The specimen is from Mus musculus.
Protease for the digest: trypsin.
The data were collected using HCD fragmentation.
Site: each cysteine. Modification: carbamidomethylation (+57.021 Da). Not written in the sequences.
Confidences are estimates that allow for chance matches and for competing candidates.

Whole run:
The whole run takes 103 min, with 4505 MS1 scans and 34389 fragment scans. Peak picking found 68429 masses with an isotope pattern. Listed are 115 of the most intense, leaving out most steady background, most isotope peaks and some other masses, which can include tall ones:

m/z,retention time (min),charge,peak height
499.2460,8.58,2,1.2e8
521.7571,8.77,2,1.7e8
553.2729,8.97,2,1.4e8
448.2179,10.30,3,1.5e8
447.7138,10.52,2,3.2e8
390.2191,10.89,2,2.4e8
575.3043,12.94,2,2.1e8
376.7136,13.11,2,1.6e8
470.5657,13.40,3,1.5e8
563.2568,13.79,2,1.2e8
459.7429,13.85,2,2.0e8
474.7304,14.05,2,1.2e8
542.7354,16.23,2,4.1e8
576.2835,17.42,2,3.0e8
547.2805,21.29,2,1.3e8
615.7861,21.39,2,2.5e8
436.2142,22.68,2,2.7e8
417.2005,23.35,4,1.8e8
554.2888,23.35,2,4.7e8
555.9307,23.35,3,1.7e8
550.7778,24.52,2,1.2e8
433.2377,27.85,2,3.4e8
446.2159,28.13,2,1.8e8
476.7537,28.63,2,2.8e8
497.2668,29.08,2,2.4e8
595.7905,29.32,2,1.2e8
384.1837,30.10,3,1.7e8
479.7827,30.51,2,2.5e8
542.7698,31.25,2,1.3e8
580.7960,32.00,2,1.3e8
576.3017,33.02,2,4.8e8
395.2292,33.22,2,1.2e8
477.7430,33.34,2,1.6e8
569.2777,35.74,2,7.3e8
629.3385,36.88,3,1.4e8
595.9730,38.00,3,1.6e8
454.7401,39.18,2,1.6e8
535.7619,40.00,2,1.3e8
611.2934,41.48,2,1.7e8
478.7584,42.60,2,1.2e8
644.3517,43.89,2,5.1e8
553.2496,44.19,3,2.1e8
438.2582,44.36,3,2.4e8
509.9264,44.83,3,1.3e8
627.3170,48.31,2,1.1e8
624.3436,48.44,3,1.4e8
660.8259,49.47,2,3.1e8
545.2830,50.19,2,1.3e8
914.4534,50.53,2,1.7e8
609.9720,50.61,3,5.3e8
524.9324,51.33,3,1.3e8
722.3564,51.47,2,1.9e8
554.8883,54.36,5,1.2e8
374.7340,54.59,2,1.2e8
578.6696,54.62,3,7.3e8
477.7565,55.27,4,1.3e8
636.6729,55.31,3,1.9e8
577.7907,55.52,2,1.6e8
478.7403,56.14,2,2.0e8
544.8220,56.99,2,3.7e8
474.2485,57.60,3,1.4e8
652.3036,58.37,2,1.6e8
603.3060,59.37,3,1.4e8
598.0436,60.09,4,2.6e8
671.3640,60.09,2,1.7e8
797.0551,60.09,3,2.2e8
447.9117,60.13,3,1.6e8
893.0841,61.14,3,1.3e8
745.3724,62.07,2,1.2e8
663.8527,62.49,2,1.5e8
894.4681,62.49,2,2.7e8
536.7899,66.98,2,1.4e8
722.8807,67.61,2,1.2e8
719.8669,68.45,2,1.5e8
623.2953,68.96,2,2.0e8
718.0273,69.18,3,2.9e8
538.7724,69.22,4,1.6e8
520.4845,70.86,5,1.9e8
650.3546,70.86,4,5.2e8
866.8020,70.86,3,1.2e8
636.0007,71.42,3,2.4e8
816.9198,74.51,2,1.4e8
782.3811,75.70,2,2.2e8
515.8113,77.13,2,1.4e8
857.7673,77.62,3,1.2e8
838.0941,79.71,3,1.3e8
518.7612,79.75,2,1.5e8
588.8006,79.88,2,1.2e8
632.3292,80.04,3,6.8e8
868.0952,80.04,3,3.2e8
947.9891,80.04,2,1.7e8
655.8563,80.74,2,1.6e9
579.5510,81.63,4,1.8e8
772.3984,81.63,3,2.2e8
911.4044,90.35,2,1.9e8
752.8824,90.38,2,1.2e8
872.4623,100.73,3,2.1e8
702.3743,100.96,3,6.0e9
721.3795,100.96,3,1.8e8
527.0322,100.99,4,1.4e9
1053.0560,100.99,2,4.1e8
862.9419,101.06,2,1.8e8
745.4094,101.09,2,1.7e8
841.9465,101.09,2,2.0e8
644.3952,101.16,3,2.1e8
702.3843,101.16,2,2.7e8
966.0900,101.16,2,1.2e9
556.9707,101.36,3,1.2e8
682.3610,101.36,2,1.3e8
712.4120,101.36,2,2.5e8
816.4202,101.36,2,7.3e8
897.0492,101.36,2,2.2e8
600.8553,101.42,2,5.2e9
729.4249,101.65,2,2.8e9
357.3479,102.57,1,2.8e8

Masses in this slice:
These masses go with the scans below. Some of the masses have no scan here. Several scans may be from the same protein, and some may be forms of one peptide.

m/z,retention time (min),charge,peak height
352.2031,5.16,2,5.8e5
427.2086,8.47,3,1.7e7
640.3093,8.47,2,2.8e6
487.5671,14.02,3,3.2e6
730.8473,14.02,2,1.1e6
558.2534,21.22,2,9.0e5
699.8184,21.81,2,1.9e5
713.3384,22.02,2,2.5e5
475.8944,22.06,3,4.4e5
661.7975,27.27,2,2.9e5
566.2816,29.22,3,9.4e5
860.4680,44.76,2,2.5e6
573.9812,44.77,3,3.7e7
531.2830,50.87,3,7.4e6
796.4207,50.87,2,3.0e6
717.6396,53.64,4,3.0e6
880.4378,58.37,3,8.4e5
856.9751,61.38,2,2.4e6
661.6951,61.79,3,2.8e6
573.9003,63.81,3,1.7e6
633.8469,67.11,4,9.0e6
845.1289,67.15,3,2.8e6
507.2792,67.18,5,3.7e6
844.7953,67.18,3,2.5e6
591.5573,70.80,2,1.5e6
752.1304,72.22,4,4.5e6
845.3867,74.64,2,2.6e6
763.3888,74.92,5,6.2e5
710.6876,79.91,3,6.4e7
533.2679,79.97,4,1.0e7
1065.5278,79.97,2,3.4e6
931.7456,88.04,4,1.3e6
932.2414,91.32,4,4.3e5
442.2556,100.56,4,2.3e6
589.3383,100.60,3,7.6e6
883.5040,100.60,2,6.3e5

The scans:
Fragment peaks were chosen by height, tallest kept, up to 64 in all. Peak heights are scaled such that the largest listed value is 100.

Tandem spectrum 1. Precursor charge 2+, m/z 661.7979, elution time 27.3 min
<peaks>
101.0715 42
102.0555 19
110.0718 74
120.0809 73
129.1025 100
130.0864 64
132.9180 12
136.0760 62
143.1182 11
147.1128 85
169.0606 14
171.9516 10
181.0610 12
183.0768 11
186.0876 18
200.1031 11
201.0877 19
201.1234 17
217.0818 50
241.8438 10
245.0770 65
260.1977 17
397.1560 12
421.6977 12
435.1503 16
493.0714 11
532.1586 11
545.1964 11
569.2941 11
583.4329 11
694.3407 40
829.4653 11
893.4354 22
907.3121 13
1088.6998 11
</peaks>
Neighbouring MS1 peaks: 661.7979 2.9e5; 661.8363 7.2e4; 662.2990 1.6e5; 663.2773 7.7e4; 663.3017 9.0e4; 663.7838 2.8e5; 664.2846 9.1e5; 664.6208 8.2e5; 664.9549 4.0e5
Proposed peptide: DEGQAQGDFDIK (confidence 90%)
Fragment assignments:
101.0715  immonium Q
102.0555  immonium E
120.0809  immonium F
129.1025  y1-18
130.0864  y1-17
147.1128  y1
186.0876  internal-GQ
200.1031  internal-QA
217.0818  a2
245.0770  b2
260.1977  y2
435.1503  internal-GDFD
694.3407  y6
893.4354  y8

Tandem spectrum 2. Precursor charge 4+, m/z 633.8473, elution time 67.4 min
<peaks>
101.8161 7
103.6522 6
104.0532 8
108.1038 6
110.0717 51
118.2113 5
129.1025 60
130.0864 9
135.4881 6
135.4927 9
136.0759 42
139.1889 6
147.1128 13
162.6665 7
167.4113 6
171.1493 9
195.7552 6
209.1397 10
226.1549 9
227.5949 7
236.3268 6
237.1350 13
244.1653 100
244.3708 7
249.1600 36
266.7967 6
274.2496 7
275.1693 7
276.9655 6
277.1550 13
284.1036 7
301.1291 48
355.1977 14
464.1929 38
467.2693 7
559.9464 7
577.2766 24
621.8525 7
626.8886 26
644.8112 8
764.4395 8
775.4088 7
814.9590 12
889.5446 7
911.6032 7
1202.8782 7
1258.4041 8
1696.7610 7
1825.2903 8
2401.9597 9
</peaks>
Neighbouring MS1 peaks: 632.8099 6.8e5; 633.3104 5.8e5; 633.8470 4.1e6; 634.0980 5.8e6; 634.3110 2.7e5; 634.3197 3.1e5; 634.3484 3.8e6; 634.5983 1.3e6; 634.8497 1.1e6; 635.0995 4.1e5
Proposed peptide: IYYHVVETGSMGARLVAAKLEPK (confidence 90%)
Fragment assignments:
104.0532  immonium M
110.0717  immonium H
129.1025  y1-18
130.0864  y1-17
136.0759  immonium Y
147.1128  y1
209.1397  internal-HV-28
226.1549  y2-18
237.1350  internal-HV
244.1653  y2
249.1600  a2
277.1550  b2
301.1291  internal-YH
355.1977  y3-18
464.1929  internal-YYH
559.9464  b15(3+)
577.2766  b4
626.8886  y12(2+)
764.4395  y15(2+)
775.4088  b6
814.9590  y16(2+)

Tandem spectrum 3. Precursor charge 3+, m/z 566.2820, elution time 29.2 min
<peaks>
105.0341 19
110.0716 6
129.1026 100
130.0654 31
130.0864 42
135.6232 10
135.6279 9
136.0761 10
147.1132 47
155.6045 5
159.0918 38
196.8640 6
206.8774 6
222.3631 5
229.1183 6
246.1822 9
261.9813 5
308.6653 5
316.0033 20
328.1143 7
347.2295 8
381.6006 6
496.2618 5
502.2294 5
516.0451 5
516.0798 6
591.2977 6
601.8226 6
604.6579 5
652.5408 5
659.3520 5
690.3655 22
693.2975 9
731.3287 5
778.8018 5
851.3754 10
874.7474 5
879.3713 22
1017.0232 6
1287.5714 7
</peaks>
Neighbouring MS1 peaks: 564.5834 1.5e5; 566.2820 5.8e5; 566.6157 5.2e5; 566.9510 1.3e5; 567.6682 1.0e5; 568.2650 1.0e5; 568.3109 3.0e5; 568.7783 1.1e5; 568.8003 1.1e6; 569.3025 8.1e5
Proposed peptide: DSRNYGWKVEDTVK (confidence 99%)
Fragment assignments:
129.1026  y1-18
130.0864  y1-17
136.0761  immonium Y
147.1132  y1
159.0918  immonium W
246.1822  y2
347.2295  y3
591.2977  y5
690.3655  y6
693.2975  b6
851.3754  a7
879.3713  b7

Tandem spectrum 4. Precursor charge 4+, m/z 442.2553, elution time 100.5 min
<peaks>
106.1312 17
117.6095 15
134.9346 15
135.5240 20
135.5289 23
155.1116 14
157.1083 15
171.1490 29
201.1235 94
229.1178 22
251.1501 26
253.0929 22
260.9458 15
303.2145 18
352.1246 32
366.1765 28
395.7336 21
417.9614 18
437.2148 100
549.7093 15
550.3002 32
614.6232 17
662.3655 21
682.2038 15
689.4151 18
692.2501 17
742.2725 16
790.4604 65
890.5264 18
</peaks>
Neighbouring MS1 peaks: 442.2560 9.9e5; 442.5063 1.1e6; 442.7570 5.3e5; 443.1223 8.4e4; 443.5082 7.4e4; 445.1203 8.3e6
Proposed peptide: LHDAIVEVVTCLLRK (confidence 99%)
Fragment assignments:
251.1501  b2
303.2145  y2
366.1765  b3
395.7336  y6(2+)
437.2148  b4
550.3002  b5
689.4151  y5
790.4604  y6

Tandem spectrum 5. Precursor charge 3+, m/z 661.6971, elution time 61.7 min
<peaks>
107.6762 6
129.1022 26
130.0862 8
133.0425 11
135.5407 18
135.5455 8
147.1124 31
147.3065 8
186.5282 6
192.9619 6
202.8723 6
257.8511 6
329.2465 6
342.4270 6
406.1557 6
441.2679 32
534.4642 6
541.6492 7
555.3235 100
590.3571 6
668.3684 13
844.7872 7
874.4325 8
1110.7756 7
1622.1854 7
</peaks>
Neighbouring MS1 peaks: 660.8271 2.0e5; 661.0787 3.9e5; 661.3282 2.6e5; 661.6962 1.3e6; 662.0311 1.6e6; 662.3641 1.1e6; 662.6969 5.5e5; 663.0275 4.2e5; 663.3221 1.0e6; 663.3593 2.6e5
Proposed peptide: RVRQLLDLDPEVECLK (confidence 90%)
Fragment assignments:
129.1022  y1-18
130.0862  y1-17
133.0425  immonium C(cam)
147.1124  y1
441.2679  b7(2+)
555.3235  b9(2+)
668.3684  b11(2+)
874.4325  y7

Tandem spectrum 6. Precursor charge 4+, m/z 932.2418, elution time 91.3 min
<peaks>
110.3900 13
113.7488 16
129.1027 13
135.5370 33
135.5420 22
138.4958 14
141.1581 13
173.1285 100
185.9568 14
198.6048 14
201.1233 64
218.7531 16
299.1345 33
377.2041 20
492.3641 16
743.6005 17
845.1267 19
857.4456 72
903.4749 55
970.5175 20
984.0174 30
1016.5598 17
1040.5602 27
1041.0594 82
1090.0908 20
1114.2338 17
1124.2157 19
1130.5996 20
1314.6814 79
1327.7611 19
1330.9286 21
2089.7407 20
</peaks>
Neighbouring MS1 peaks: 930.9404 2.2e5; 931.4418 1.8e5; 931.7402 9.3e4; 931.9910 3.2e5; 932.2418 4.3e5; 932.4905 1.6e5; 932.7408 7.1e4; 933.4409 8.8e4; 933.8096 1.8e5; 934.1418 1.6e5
Proposed peptide: TVTSATIVYHLARQGN(deam)GPVLVCAPSNIAVDQLTEK isolated at M+2 (confidence 85%)
Fragment assignments:
129.1027  y1-18
173.1285  a2
201.1233  b2
299.1345  internal-PSN
377.2041  y3
857.4456  b16(2+)
903.4749  y8
984.0174  b19(2+)
1016.5598  y9
1040.5602  b20(2+)
1041.0594  b20(2+) M+1
1090.0908  b21(2+)
1130.5996  y10
1314.6814  y12

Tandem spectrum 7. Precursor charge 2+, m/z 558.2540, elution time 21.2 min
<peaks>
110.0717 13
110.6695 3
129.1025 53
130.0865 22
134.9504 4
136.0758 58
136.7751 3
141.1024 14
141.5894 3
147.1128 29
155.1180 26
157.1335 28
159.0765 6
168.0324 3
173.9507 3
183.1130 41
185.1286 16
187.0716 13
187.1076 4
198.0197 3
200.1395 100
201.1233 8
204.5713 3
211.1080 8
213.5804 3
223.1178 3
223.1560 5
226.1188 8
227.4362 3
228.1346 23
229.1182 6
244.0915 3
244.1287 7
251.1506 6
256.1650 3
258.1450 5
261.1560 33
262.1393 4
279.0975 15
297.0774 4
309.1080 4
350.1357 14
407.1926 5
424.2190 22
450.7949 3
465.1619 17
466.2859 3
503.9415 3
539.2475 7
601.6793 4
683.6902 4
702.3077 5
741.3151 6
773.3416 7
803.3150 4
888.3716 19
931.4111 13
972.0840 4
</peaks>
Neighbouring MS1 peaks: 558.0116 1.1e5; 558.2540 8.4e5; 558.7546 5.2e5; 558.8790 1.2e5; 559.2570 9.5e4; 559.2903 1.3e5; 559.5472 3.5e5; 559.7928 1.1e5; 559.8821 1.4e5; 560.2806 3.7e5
Proposed peptide: NLDAYDYNK (confidence 99%)
Fragment assignments:
129.1025  y1-18
130.0865  y1-17
136.0758  immonium Y
147.1128  y1
159.0765  internal-DA-28
187.0716  internal-DA
200.1395  a2
201.1233  internal-LD-28
211.1080  b2-17
228.1346  b2
229.1182  internal-LD
244.1287  y2-17
261.1560  y2
279.0975  internal-YD
350.1357  internal-DAY
407.1926  y3-17
424.2190  y3
465.1619  internal-DAYD
539.2475  y4
702.3077  y5
773.3416  y6
888.3716  y7

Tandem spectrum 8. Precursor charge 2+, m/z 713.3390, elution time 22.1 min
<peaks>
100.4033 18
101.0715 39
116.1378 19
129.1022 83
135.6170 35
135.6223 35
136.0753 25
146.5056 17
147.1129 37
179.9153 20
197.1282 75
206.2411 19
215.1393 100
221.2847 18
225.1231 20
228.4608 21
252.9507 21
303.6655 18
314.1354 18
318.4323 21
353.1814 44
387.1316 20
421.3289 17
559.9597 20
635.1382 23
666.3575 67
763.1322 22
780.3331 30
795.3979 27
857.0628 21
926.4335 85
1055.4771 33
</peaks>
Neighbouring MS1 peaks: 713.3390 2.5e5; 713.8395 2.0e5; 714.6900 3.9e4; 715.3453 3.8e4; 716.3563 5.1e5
Proposed peptide: ELQEMEARYEK (confidence 99%)
Fragment assignments:
101.0715  immonium Q
129.1022  y1-18
136.0753  immonium Y
147.1129  y1
215.1393  a2
225.1231  b2-18
353.1814  b3-18
666.3575  y5
795.3979  y6
926.4335  y7
1055.4771  y8

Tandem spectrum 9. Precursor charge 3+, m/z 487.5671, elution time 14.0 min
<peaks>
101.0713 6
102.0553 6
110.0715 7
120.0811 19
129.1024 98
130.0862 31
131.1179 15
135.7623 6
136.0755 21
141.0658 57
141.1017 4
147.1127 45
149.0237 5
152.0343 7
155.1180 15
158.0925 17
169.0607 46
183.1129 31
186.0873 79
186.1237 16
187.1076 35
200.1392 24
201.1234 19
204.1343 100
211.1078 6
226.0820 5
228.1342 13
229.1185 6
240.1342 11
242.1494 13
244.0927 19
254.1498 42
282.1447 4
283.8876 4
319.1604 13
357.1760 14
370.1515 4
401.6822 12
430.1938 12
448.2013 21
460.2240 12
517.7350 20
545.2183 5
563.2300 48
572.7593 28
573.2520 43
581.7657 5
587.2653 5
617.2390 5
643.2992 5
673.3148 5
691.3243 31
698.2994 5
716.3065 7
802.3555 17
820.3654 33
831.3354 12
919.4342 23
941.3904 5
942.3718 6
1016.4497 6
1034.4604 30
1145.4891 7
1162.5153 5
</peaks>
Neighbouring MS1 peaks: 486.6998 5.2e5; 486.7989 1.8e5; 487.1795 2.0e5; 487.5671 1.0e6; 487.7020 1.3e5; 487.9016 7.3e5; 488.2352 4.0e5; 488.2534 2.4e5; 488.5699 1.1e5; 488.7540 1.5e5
Proposed peptide: ANIQDVEKDEDGK (confidence 99%)
Fragment assignments:
101.0713  immonium Q
102.0553  immonium E
129.1024  y1-18
130.0862  y1-17
147.1127  y1
158.0925  a2
169.0607  b2-17
186.0873  b2
186.1237  y2-18
187.1076  y2-17
200.1392  internal-NI-28
201.1234  internal-VE-28
204.1343  y2
211.1078  internal-VE-18
228.1342  internal-NI
229.1185  internal-VE
242.1494  internal-IQ
244.0927  internal-QD
282.1447  b3-17
319.1604  y3
357.1760  internal-IQD
401.6822  y7-18(2+)
430.1938  y4-18
448.2013  y4
460.2240  y8(2+)
517.7350  y9(2+)
545.2183  y5-18
563.2300  y5
572.7593  y10-18(2+)
573.2520  y10-17(2+)
581.7657  y10(2+)
673.3148  y6-18
691.3243  y6
802.3555  y7-18
820.3654  y7
919.4342  y8
1016.4497  y9-18
1034.4604  y9
1145.4891  y10-17
1162.5153  y10

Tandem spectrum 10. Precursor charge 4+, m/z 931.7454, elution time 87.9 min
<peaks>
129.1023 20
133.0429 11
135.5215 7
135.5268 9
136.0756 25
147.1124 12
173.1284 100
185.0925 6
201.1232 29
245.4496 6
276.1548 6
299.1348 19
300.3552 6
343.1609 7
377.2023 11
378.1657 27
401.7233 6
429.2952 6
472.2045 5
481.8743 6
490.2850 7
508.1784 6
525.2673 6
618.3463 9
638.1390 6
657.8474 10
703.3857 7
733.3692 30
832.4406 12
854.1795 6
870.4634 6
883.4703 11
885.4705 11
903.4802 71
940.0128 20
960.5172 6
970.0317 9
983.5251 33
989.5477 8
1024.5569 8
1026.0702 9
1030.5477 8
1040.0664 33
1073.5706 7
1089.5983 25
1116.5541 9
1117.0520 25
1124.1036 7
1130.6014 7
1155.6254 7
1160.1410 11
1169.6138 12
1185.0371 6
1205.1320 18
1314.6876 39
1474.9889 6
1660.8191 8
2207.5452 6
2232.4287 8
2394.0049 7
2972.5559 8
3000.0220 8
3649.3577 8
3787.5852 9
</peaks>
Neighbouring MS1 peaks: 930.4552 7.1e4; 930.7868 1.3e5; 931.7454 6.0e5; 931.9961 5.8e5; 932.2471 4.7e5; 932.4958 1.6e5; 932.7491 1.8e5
Proposed peptide: TVTSATIVYHLARQGNGPVLVCAPSNIAVDQLTEK isolated at M+1 (confidence 99%)
Fragment assignments:
129.1023  y1-18
133.0429  immonium C(cam)
136.0756  immonium Y
147.1124  y1
173.1284  a2
185.0925  internal-PS
201.1232  b2
276.1548  y2
299.1348  internal-PSN
343.1609  internal-VDQ
377.2023  y3
490.2850  y4
618.3463  y5
657.8474  y12(2+)
733.3692  y6
832.4406  y7
870.4634  y16-18(2+)
885.4705  b17(2+)
903.4802  y8
983.5251  b19(2+)
1040.0664  b20(2+)
1073.5706  b10
1089.5983  b21(2+)
1130.6014  y10
1169.6138  b22(2+)
1205.1320  b23(2+)
1314.6876  y12
2972.5559  b29-18

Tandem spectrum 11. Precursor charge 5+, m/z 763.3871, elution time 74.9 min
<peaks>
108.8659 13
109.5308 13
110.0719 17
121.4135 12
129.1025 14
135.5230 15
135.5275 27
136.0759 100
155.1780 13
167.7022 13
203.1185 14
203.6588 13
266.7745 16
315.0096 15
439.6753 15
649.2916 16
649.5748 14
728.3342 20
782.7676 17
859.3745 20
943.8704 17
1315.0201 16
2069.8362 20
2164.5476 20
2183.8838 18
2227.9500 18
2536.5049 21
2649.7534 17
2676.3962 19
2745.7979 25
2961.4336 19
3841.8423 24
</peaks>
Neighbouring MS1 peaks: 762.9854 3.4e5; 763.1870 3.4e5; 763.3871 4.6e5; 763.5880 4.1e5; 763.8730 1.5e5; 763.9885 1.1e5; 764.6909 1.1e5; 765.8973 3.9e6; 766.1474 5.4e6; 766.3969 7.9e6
Proposed peptide: no confident match

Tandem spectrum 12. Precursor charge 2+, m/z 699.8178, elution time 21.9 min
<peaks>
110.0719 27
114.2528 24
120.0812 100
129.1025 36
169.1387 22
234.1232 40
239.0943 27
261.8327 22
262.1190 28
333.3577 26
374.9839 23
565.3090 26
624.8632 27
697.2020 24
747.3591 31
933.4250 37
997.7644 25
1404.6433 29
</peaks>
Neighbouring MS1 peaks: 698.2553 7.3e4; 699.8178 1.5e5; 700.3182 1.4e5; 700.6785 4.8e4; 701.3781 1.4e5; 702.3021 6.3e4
Proposed peptide: NFGFGEGEEERK (confidence 90%)
Fragment assignments:
120.0812  immonium F
129.1025  y1-18
234.1232  a2
262.1190  b2
747.3591  y6
933.4250  y8

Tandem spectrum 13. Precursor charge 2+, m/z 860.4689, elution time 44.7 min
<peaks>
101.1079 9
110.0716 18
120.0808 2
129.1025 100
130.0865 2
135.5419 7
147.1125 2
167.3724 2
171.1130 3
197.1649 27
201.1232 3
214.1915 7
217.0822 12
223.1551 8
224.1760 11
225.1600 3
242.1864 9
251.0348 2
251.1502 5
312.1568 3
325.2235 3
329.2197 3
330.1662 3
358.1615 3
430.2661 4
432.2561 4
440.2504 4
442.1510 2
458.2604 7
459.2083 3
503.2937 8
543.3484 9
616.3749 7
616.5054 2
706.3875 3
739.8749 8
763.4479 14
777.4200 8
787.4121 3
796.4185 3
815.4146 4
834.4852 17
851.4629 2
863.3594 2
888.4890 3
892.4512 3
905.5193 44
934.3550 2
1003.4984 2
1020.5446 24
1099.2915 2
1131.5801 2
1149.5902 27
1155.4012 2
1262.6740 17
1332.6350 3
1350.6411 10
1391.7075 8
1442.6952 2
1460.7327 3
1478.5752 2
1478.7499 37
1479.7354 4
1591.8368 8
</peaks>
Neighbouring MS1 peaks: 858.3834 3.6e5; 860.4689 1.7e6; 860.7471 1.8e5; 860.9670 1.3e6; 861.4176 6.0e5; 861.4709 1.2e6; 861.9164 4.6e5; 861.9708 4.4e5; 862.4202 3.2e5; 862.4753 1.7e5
Proposed peptide: KISEIEDAAFLAREK (confidence 99%)
Fragment assignments:
101.1079  a1
120.0808  immonium F
129.1025  y1-18
130.0865  y1-17
147.1125  y1
201.1232  internal-IS
214.1915  a2
217.0822  internal-SE
224.1760  b2-18
225.1600  b2-17
242.1864  b2
312.1568  internal-ISE-18
329.2197  b3
330.1662  internal-ISE
358.1615  internal-IED
430.2661  a4
432.2561  y3
440.2504  b4-18
458.2604  b4
459.2083  internal-SEIE
503.2937  y4
616.3749  y5
739.8749  y13(2+)
763.4479  y6
787.4121  b14(2+)
796.4185  y14(2+)
815.4146  b7
834.4852  y7
851.4629  precursor-18(2+)
888.4890  y8-17
905.5193  y8
1020.5446  y9
1131.5801  y10-18
1149.5902  y10
1262.6740  y11
1391.7075  y12
1460.7327  y13-18
1478.7499  y13
1591.8368  y14

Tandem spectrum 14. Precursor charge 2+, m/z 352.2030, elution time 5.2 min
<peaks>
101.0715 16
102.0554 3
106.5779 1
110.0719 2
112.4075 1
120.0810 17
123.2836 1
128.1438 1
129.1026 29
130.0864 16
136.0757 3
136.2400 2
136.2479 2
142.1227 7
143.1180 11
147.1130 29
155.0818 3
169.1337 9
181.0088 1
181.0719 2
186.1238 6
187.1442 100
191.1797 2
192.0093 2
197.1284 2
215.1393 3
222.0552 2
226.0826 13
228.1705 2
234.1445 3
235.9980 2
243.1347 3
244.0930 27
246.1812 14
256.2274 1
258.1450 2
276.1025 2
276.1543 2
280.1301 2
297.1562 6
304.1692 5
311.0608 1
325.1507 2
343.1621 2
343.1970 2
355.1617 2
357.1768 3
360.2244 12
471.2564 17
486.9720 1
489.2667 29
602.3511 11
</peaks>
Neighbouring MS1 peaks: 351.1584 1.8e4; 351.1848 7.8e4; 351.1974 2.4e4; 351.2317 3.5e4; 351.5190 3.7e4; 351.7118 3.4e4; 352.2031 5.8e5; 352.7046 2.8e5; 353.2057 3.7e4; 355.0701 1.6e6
Proposed peptide: TLAGDVK (confidence 95%)
Fragment assignments:
129.1026  y1-18
130.0864  y1-17
147.1130  y1
187.1442  a2
197.1284  b2-18
215.1393  b2
228.1705  y2-18
244.0930  internal-AGD
246.1812  y2
343.1621  internal-AGDV
343.1970  b4
357.1768  internal-LAGD
471.2564  y5-18
489.2667  y5
602.3511  y6

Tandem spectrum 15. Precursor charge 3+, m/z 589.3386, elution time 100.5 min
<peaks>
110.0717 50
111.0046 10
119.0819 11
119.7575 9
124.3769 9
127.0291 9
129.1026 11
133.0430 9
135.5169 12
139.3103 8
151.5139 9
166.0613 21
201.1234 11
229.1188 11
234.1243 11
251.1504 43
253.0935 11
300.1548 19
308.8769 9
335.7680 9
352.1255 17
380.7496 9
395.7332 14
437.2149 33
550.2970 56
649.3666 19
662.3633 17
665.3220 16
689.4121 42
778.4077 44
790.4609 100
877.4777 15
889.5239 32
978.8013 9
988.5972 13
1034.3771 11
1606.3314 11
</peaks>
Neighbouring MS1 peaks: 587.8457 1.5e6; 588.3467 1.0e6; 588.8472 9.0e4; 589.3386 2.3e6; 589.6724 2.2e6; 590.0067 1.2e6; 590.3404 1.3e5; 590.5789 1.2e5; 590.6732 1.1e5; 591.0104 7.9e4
The same neutral mass as scan 4, in a different charge state and at about the same time. Shared peaks include that scan's b2, b4, b5, y5, y6 and y6(2+).
Proposed peptide: LHDAIVEVVTCLLRK (confidence 99%)
Fragment assignments:
110.0717  immonium H
129.1026  y1-18
133.0430  immonium C(cam)
201.1234  internal-VT
229.1188  internal-VE
251.1504  b2
253.0935  internal-HD
300.1548  internal-DAI
395.7332  y6(2+)
437.2149  b4
550.2970  b5
649.3666  b6
689.4121  y5
778.4077  b7
790.4609  y6
877.4777  b8
889.5239  y7
988.5972  y8

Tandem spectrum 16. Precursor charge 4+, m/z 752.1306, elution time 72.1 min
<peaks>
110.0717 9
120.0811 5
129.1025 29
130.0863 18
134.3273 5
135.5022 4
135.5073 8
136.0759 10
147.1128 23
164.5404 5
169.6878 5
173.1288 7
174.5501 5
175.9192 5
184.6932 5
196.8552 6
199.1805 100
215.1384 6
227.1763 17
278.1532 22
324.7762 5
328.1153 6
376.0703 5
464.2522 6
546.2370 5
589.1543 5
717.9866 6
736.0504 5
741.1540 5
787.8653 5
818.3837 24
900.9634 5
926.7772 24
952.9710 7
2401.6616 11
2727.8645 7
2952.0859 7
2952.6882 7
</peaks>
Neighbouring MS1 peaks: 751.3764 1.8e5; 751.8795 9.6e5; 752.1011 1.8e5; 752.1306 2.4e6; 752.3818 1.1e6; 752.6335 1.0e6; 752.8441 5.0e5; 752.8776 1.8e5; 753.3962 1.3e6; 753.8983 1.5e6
Proposed peptide: unidentified

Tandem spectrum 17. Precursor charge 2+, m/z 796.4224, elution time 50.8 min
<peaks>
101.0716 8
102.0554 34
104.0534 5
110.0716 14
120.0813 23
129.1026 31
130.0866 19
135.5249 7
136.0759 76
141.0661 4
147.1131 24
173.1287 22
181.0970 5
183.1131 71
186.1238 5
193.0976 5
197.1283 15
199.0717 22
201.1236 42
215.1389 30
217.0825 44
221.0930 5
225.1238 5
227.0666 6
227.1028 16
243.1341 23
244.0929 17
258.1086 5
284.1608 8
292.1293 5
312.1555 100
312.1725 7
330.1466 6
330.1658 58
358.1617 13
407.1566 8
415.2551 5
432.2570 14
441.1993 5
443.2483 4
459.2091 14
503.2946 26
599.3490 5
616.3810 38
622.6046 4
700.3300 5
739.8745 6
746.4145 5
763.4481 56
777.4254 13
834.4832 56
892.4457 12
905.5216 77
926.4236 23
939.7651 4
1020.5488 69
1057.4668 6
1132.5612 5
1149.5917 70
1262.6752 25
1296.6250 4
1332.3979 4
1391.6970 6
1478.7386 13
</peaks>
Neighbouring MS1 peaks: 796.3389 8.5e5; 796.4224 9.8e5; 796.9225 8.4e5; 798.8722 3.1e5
Compared with scan 13, this peptide measures about 128.09 Da lighter. The peaks in common include scan 13's y6, y7, y8, y9, y10, y11, y13 and y13(2+). Shifted by that mass: that scan's b3 to 201.1236 (b2 here), b4 to 330.1658 (b3 here).
Proposed peptide: ISEIEDAAFLAREK (confidence 99%)
Fragment assignments:
102.0554  immonium E
120.0813  immonium F
129.1026  y1-18
130.0866  y1-17
147.1131  y1
173.1287  a2
183.1131  b2-18
199.0717  internal-SE-18
201.1236  b2
215.1389  internal-EI-28
217.0825  internal-SE
225.1238  internal-EI-18
243.1341  internal-EI
258.1086  internal-DAA
312.1555  b3-18
330.1658  b3
358.1617  internal-IED
415.2551  a4
432.2570  y3
443.2483  b4
459.2091  internal-SEIE
503.2946  y4
599.3490  y5-17
616.3810  y5
739.8745  y13(2+)
746.4145  y6-17
763.4481  y6
834.4832  y7
905.5216  y8
1020.5488  y9
1132.5612  y10-17
1149.5917  y10
1262.6752  y11
1478.7386  y13
Likely co-fragmented peptide: AGYQDMPEYENFK [z=2] - b3 292.1293, y5 700.3300, y7 926.4236, y8 1057.4668

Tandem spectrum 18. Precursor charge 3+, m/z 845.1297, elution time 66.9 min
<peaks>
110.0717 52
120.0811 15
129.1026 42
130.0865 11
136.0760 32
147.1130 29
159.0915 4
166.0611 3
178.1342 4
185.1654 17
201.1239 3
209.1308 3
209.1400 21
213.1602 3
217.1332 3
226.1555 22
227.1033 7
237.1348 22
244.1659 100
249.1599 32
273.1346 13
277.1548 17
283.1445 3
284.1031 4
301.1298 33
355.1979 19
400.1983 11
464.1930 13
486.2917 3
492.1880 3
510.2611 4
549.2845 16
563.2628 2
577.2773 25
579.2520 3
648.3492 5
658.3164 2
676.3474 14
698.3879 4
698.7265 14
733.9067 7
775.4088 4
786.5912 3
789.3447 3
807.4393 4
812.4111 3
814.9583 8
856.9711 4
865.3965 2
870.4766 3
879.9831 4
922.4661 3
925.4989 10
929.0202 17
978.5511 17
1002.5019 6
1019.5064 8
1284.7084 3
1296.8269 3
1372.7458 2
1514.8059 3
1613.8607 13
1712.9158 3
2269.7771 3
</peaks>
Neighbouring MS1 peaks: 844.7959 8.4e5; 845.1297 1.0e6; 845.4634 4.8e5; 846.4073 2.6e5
Proposed peptide: IYYHVVETGSMGARLVAAKLEPK isolated at M+1 (confidence 90%)
Fragment assignments:
110.0717  immonium H
129.1026  y1-18
130.0865  y1-17
136.0760  immonium Y
147.1130  y1
185.1654  internal-LV-28
209.1400  internal-HV-28
213.1602  internal-LV
226.1555  y2-18
227.1033  internal-EP
237.1348  internal-HV
244.1659  y2
249.1599  a2
273.1346  internal-YH-28
277.1548  b2
301.1298  internal-YH
355.1979  y3-18
400.1983  internal-YHV
464.1930  internal-YYH
486.2917  y4
549.2845  a4
563.2628  internal-YYHV
577.2773  b4
648.3492  a5
676.3474  b5
698.3879  y20(3+)
698.7265  y20(3+) M+1
775.4088  b6
814.9583  y16(2+)
870.4766  y17-18(2+)
929.0202  y18(2+)
978.5511  y19(2+)

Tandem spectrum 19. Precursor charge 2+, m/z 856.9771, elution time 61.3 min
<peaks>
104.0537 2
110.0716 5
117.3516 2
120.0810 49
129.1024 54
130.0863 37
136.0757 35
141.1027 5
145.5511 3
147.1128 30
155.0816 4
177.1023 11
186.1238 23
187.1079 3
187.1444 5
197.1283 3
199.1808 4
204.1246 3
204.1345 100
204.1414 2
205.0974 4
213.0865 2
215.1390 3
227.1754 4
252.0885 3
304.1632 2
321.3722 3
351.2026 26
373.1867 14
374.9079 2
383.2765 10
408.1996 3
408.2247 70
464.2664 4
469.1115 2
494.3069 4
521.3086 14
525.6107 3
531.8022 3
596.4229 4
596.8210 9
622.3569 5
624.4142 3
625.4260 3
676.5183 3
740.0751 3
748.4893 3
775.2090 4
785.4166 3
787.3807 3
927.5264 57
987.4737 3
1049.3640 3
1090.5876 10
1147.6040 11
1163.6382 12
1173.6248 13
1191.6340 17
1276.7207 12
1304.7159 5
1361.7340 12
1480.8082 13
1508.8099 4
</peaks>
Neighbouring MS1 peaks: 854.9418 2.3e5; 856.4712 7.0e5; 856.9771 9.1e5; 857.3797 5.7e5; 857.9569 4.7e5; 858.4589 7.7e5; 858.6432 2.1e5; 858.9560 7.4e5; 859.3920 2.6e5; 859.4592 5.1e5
Proposed peptide: ILRQLTSDYTIGFGK isolated at M+1 (confidence 99%)
Fragment assignments:
120.0810  immonium F
129.1024  y1-18
130.0863  y1-17
136.0757  immonium Y
147.1128  y1
177.1023  internal-GF-28
186.1238  y2-18
187.1079  y2-17
187.1444  internal-LT-28
197.1283  internal-LT-18
199.1808  a2
204.1345  y2
205.0974  internal-GF
215.1390  internal-LT
227.1754  b2
351.2026  y3
383.2765  b3
408.2247  y4
464.2664  b8(2+)
494.3069  b4-17
521.3086  y5
596.4229  a5
622.3569  y6
624.4142  b5
785.4166  y7
927.5264  b8
987.4737  y9
1090.5876  b9
1163.6382  a10
1173.6248  b10-18
1191.6340  b10
1276.7207  a11
1304.7159  b11
1361.7340  b12
1480.8082  a13
1508.8099  b13

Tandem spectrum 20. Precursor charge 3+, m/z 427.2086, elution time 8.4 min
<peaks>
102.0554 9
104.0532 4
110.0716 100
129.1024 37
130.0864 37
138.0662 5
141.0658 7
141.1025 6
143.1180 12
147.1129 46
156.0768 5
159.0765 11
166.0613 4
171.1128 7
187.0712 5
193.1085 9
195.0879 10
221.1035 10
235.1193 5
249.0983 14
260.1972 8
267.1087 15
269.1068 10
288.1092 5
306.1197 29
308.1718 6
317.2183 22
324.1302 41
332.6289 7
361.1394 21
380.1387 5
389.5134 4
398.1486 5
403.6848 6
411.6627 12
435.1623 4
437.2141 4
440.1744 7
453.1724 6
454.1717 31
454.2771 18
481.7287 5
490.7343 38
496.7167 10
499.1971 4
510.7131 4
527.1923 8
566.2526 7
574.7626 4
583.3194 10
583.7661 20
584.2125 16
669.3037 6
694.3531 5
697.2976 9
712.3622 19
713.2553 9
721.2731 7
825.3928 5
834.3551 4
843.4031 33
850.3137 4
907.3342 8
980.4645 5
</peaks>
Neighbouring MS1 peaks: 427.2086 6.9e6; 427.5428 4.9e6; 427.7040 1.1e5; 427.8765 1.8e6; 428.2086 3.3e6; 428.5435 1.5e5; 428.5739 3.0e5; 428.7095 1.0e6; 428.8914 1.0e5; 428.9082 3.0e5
Proposed peptide: IGEHMEEHGIK (confidence 99%)
Fragment assignments:
102.0554  immonium E
104.0532  immonium M
110.0716  immonium H
129.1024  y1-18
130.0864  y1-17
143.1180  a2
147.1129  y1
159.0765  internal-GE-28
171.1128  b2
187.0712  internal-GE
195.0879  internal-HG
249.0983  internal-EH-18
260.1972  y2
267.1087  internal-EH
269.1068  internal-HM
306.1197  internal-GEH-18
308.1718  internal-HGI
317.2183  y3
324.1302  internal-GEH
380.1387  internal-EHM-18
389.5134  y10(3+)
398.1486  internal-EHM
437.2141  b4
453.1724  internal-EEHG
454.2771  y4
481.7287  y8-18(2+)
490.7343  y8(2+)
510.7131  b9(2+)
527.1923  internal-EHME
574.7626  y10-18(2+)
583.3194  y5
583.7661  y10(2+)
669.3037  a6
694.3531  y6-18
697.2976  b6
712.3622  y6
825.3928  y7-18
843.4031  y7
980.4645  y8

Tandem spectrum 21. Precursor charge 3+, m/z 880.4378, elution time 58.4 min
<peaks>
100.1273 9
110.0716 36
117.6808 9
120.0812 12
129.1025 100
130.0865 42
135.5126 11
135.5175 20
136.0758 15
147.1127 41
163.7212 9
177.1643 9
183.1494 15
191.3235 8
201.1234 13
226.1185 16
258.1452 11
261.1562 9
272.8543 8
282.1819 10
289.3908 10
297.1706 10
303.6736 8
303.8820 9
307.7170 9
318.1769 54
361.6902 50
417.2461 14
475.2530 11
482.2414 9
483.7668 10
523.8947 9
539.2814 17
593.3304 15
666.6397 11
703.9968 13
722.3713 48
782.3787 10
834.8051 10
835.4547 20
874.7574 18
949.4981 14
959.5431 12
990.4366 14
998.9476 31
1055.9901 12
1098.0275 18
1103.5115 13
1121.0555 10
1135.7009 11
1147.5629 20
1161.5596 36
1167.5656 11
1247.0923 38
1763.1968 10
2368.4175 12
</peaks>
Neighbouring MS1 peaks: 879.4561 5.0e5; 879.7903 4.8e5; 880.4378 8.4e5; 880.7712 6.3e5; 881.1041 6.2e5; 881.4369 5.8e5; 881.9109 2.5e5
Proposed peptide: RWLHEINQNCDDVCRILVGNK (confidence 99%)
Fragment assignments:
110.0716  immonium H
129.1025  y1-18
130.0865  y1-17
147.1127  y1
261.1562  y2
297.1706  b4(2+)
318.1769  y3
361.6902  b5(2+)
417.2461  y4
475.2530  b7(2+)
539.2814  b8(2+)
593.3304  b4
722.3713  b5
835.4547  b6
874.7574  precursor-17(3+)
949.4981  b7
959.5431  y8
990.4366  b15-17(2+)
998.9476  b15(2+)
1103.5115  b17-17(2+)
1161.5596  b18(2+)
1247.0923  b20(2+)

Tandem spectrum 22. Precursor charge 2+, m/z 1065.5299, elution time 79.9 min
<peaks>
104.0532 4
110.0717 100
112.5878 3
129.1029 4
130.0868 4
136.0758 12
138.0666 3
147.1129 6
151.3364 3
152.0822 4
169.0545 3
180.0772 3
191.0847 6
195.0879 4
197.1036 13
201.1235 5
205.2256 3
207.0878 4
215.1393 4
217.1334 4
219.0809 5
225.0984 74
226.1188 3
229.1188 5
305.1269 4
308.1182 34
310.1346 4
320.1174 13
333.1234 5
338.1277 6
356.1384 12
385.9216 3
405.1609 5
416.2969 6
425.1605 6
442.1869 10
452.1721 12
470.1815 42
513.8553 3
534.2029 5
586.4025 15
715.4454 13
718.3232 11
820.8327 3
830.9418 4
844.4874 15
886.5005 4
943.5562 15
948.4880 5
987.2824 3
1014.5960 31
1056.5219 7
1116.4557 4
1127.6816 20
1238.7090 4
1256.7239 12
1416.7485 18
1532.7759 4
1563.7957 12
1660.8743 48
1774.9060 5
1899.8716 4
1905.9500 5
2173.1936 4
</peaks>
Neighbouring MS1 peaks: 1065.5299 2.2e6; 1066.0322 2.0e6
Proposed peptide: HSMNPFCEIAVEEAVRLK (confidence 99%)
Fragment assignments:
104.0532  immonium M
110.0717  immonium H
129.1029  y1-18
130.0868  y1-17
147.1129  y1
191.0847  internal-SM-28
197.1036  a2
201.1235  internal-VE-28
207.0878  b2-18
219.0809  internal-SM
225.0984  b2
229.1188  internal-VE
333.1234  internal-SMN
338.1277  b3-18
356.1384  b3
405.1609  internal-PFC
416.2969  y3
442.1869  a4
452.1721  b4-18
470.1815  b4
534.2029  internal-PFCE
586.4025  y5
715.4454  y6
718.3232  internal-PFCEIA
830.9418  y14(2+)
844.4874  y7
943.5562  y8
1014.5960  y9
1056.5219  precursor-18(2+)
1116.4557  b9
1127.6816  y10
1238.7090  y11-18
1256.7239  y11
1416.7485  y12
1660.8743  y14
1774.9060  y15
1905.9500  y16

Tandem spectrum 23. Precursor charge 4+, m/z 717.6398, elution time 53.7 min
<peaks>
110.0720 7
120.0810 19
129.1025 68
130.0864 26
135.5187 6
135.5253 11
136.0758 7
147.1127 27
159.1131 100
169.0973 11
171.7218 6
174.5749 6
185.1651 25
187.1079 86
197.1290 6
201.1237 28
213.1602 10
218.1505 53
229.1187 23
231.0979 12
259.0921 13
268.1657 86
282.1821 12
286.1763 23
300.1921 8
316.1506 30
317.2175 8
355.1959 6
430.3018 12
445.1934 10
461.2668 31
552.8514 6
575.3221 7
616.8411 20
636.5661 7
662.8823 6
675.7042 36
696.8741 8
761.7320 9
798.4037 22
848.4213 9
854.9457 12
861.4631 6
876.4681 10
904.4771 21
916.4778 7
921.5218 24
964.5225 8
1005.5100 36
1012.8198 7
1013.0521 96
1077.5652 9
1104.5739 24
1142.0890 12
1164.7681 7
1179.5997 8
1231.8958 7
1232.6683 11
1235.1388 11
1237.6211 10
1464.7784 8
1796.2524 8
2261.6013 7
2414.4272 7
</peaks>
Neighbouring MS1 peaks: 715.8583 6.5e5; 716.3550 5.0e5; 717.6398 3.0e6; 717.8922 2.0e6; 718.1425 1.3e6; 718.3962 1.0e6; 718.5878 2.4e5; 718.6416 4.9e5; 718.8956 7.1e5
Proposed peptide: VSVISVEEPPQRSAGVKVETTEDLVAK (confidence 99%)
Fragment assignments:
129.1025  y1-18
130.0864  y1-17
147.1127  y1
159.1131  y3(2+)
169.0973  b2-18
185.1651  internal-VI-28
187.1079  b2
201.1237  y2-17
213.1602  internal-VI
218.1505  y2
229.1187  internal-VE
231.0979  internal-ET
259.0921  internal-EE
268.1657  b3-18
286.1763  b3
300.1921  y3-17
316.1506  internal-SVE
317.2175  y3
430.3018  y4
445.1934  internal-SVEE
616.8411  y11(2+)
675.7042  y19(3+)
761.7320  y21(3+)
861.4631  y24(3+)
876.4681  y8
964.5225  y18(2+)
1005.5100  y9
1013.0521  y19(2+)
1077.5652  y20(2+)
1104.5739  y10
1142.0890  y21(2+)
1232.6683  y11
1235.1388  y23(2+)

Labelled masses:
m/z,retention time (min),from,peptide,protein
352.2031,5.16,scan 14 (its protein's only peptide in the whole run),TLAGDVK,Aktip (rests on one peptide)
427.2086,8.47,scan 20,IGEHMEEHGIK,Txnrd1
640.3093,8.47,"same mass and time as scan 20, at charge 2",IGEHMEEHGIK,Txnrd1
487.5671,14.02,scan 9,ANIQDVEKDEDGK,Hmgn5
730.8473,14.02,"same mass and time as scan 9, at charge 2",ANIQDVEKDEDGK,Hmgn5
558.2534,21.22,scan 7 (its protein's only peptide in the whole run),NLDAYDYNK,Ankzf1 (rests on one peptide)
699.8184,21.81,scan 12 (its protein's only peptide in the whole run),NFGFGEGEEERK,Slc13a2 (rests on one peptide)
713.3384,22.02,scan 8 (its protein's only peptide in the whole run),ELQEMEARYEK,Dnajc21 (rests on one peptide)
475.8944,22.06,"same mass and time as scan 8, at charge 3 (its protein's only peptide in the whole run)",ELQEMEARYEK,Dnajc21 (rests on one peptide)
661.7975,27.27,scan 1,DEGQAQGDFDIK,Tdrd7
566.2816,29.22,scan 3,DSRNYGWKVEDTVK,Txnrd1
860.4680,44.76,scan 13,KISEIEDAAFLAREK,Erlin2
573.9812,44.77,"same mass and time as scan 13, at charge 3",KISEIEDAAFLAREK,Erlin2
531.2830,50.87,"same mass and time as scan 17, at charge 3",ISEIEDAAFLAREK,Erlin2 (or a close relative)
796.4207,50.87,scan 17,ISEIEDAAFLAREK,Erlin2 (or a close relative)
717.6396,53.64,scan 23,VSVISVEEPPQRSAGVKVETTEDLVAK,Etfb
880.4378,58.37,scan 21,RWLHEINQNCDDVCRILVGNK,Rab35
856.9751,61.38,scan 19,ILRQLTSDYTIGFGK isolated at M+1,Itgb4
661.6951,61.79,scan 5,RVRQLLDLDPEVECLK,Golph3
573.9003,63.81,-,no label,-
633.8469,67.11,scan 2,IYYHVVETGSMGARLVAAKLEPK,Tm9sf2
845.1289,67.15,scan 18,IYYHVVETGSMGARLVAAKLEPK isolated at M+1,Tm9sf2
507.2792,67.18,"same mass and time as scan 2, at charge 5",IYYHVVETGSMGARLVAAKLEPK,Tm9sf2
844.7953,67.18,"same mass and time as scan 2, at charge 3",IYYHVVETGSMGARLVAAKLEPK,Tm9sf2
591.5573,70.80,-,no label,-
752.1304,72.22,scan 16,no label,-
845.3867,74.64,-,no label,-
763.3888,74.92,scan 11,no label,-
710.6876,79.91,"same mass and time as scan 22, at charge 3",HSMNPFCEIAVEEAVRLK,Etfb
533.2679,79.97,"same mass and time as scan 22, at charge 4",HSMNPFCEIAVEEAVRLK,Etfb
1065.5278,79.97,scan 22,HSMNPFCEIAVEEAVRLK,Etfb
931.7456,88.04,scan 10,TVTSATIVYHLARQGNGPVLVCAPSNIAVDQLTEK isolated at M+1,Upf1
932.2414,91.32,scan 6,TVTSATIVYHLARQGN(deam)GPVLVCAPSNIAVDQLTEK isolated at M+2,Upf1
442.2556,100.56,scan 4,LHDAIVEVVTCLLRK,Dnm1l
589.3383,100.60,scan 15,LHDAIVEVVTCLLRK,Dnm1l
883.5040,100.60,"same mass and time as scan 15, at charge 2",LHDAIVEVVTCLLRK,Dnm1l

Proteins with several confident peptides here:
- Scans 3 and 20: 2 peptides of Thioredoxin reductase 1, cytoplasmic (Txnrd1, Q9JMH6). These scans cover residues 196-209 and 350-360 of its 613 residues.
- Scans 13 and 17: 2 peptides of Erlin-2 (Erlin2, Q8BFZ9). These scans cover residues 241-255 of its 340 residues. 1 of the peptides could also come from a close relative.
- Scans 22 and 23: 2 peptides of Electron transfer flavoprotein subunit beta (Etfb, Q9DCW4). These scans cover residues 36-53 and 222-248 of its 255 residues.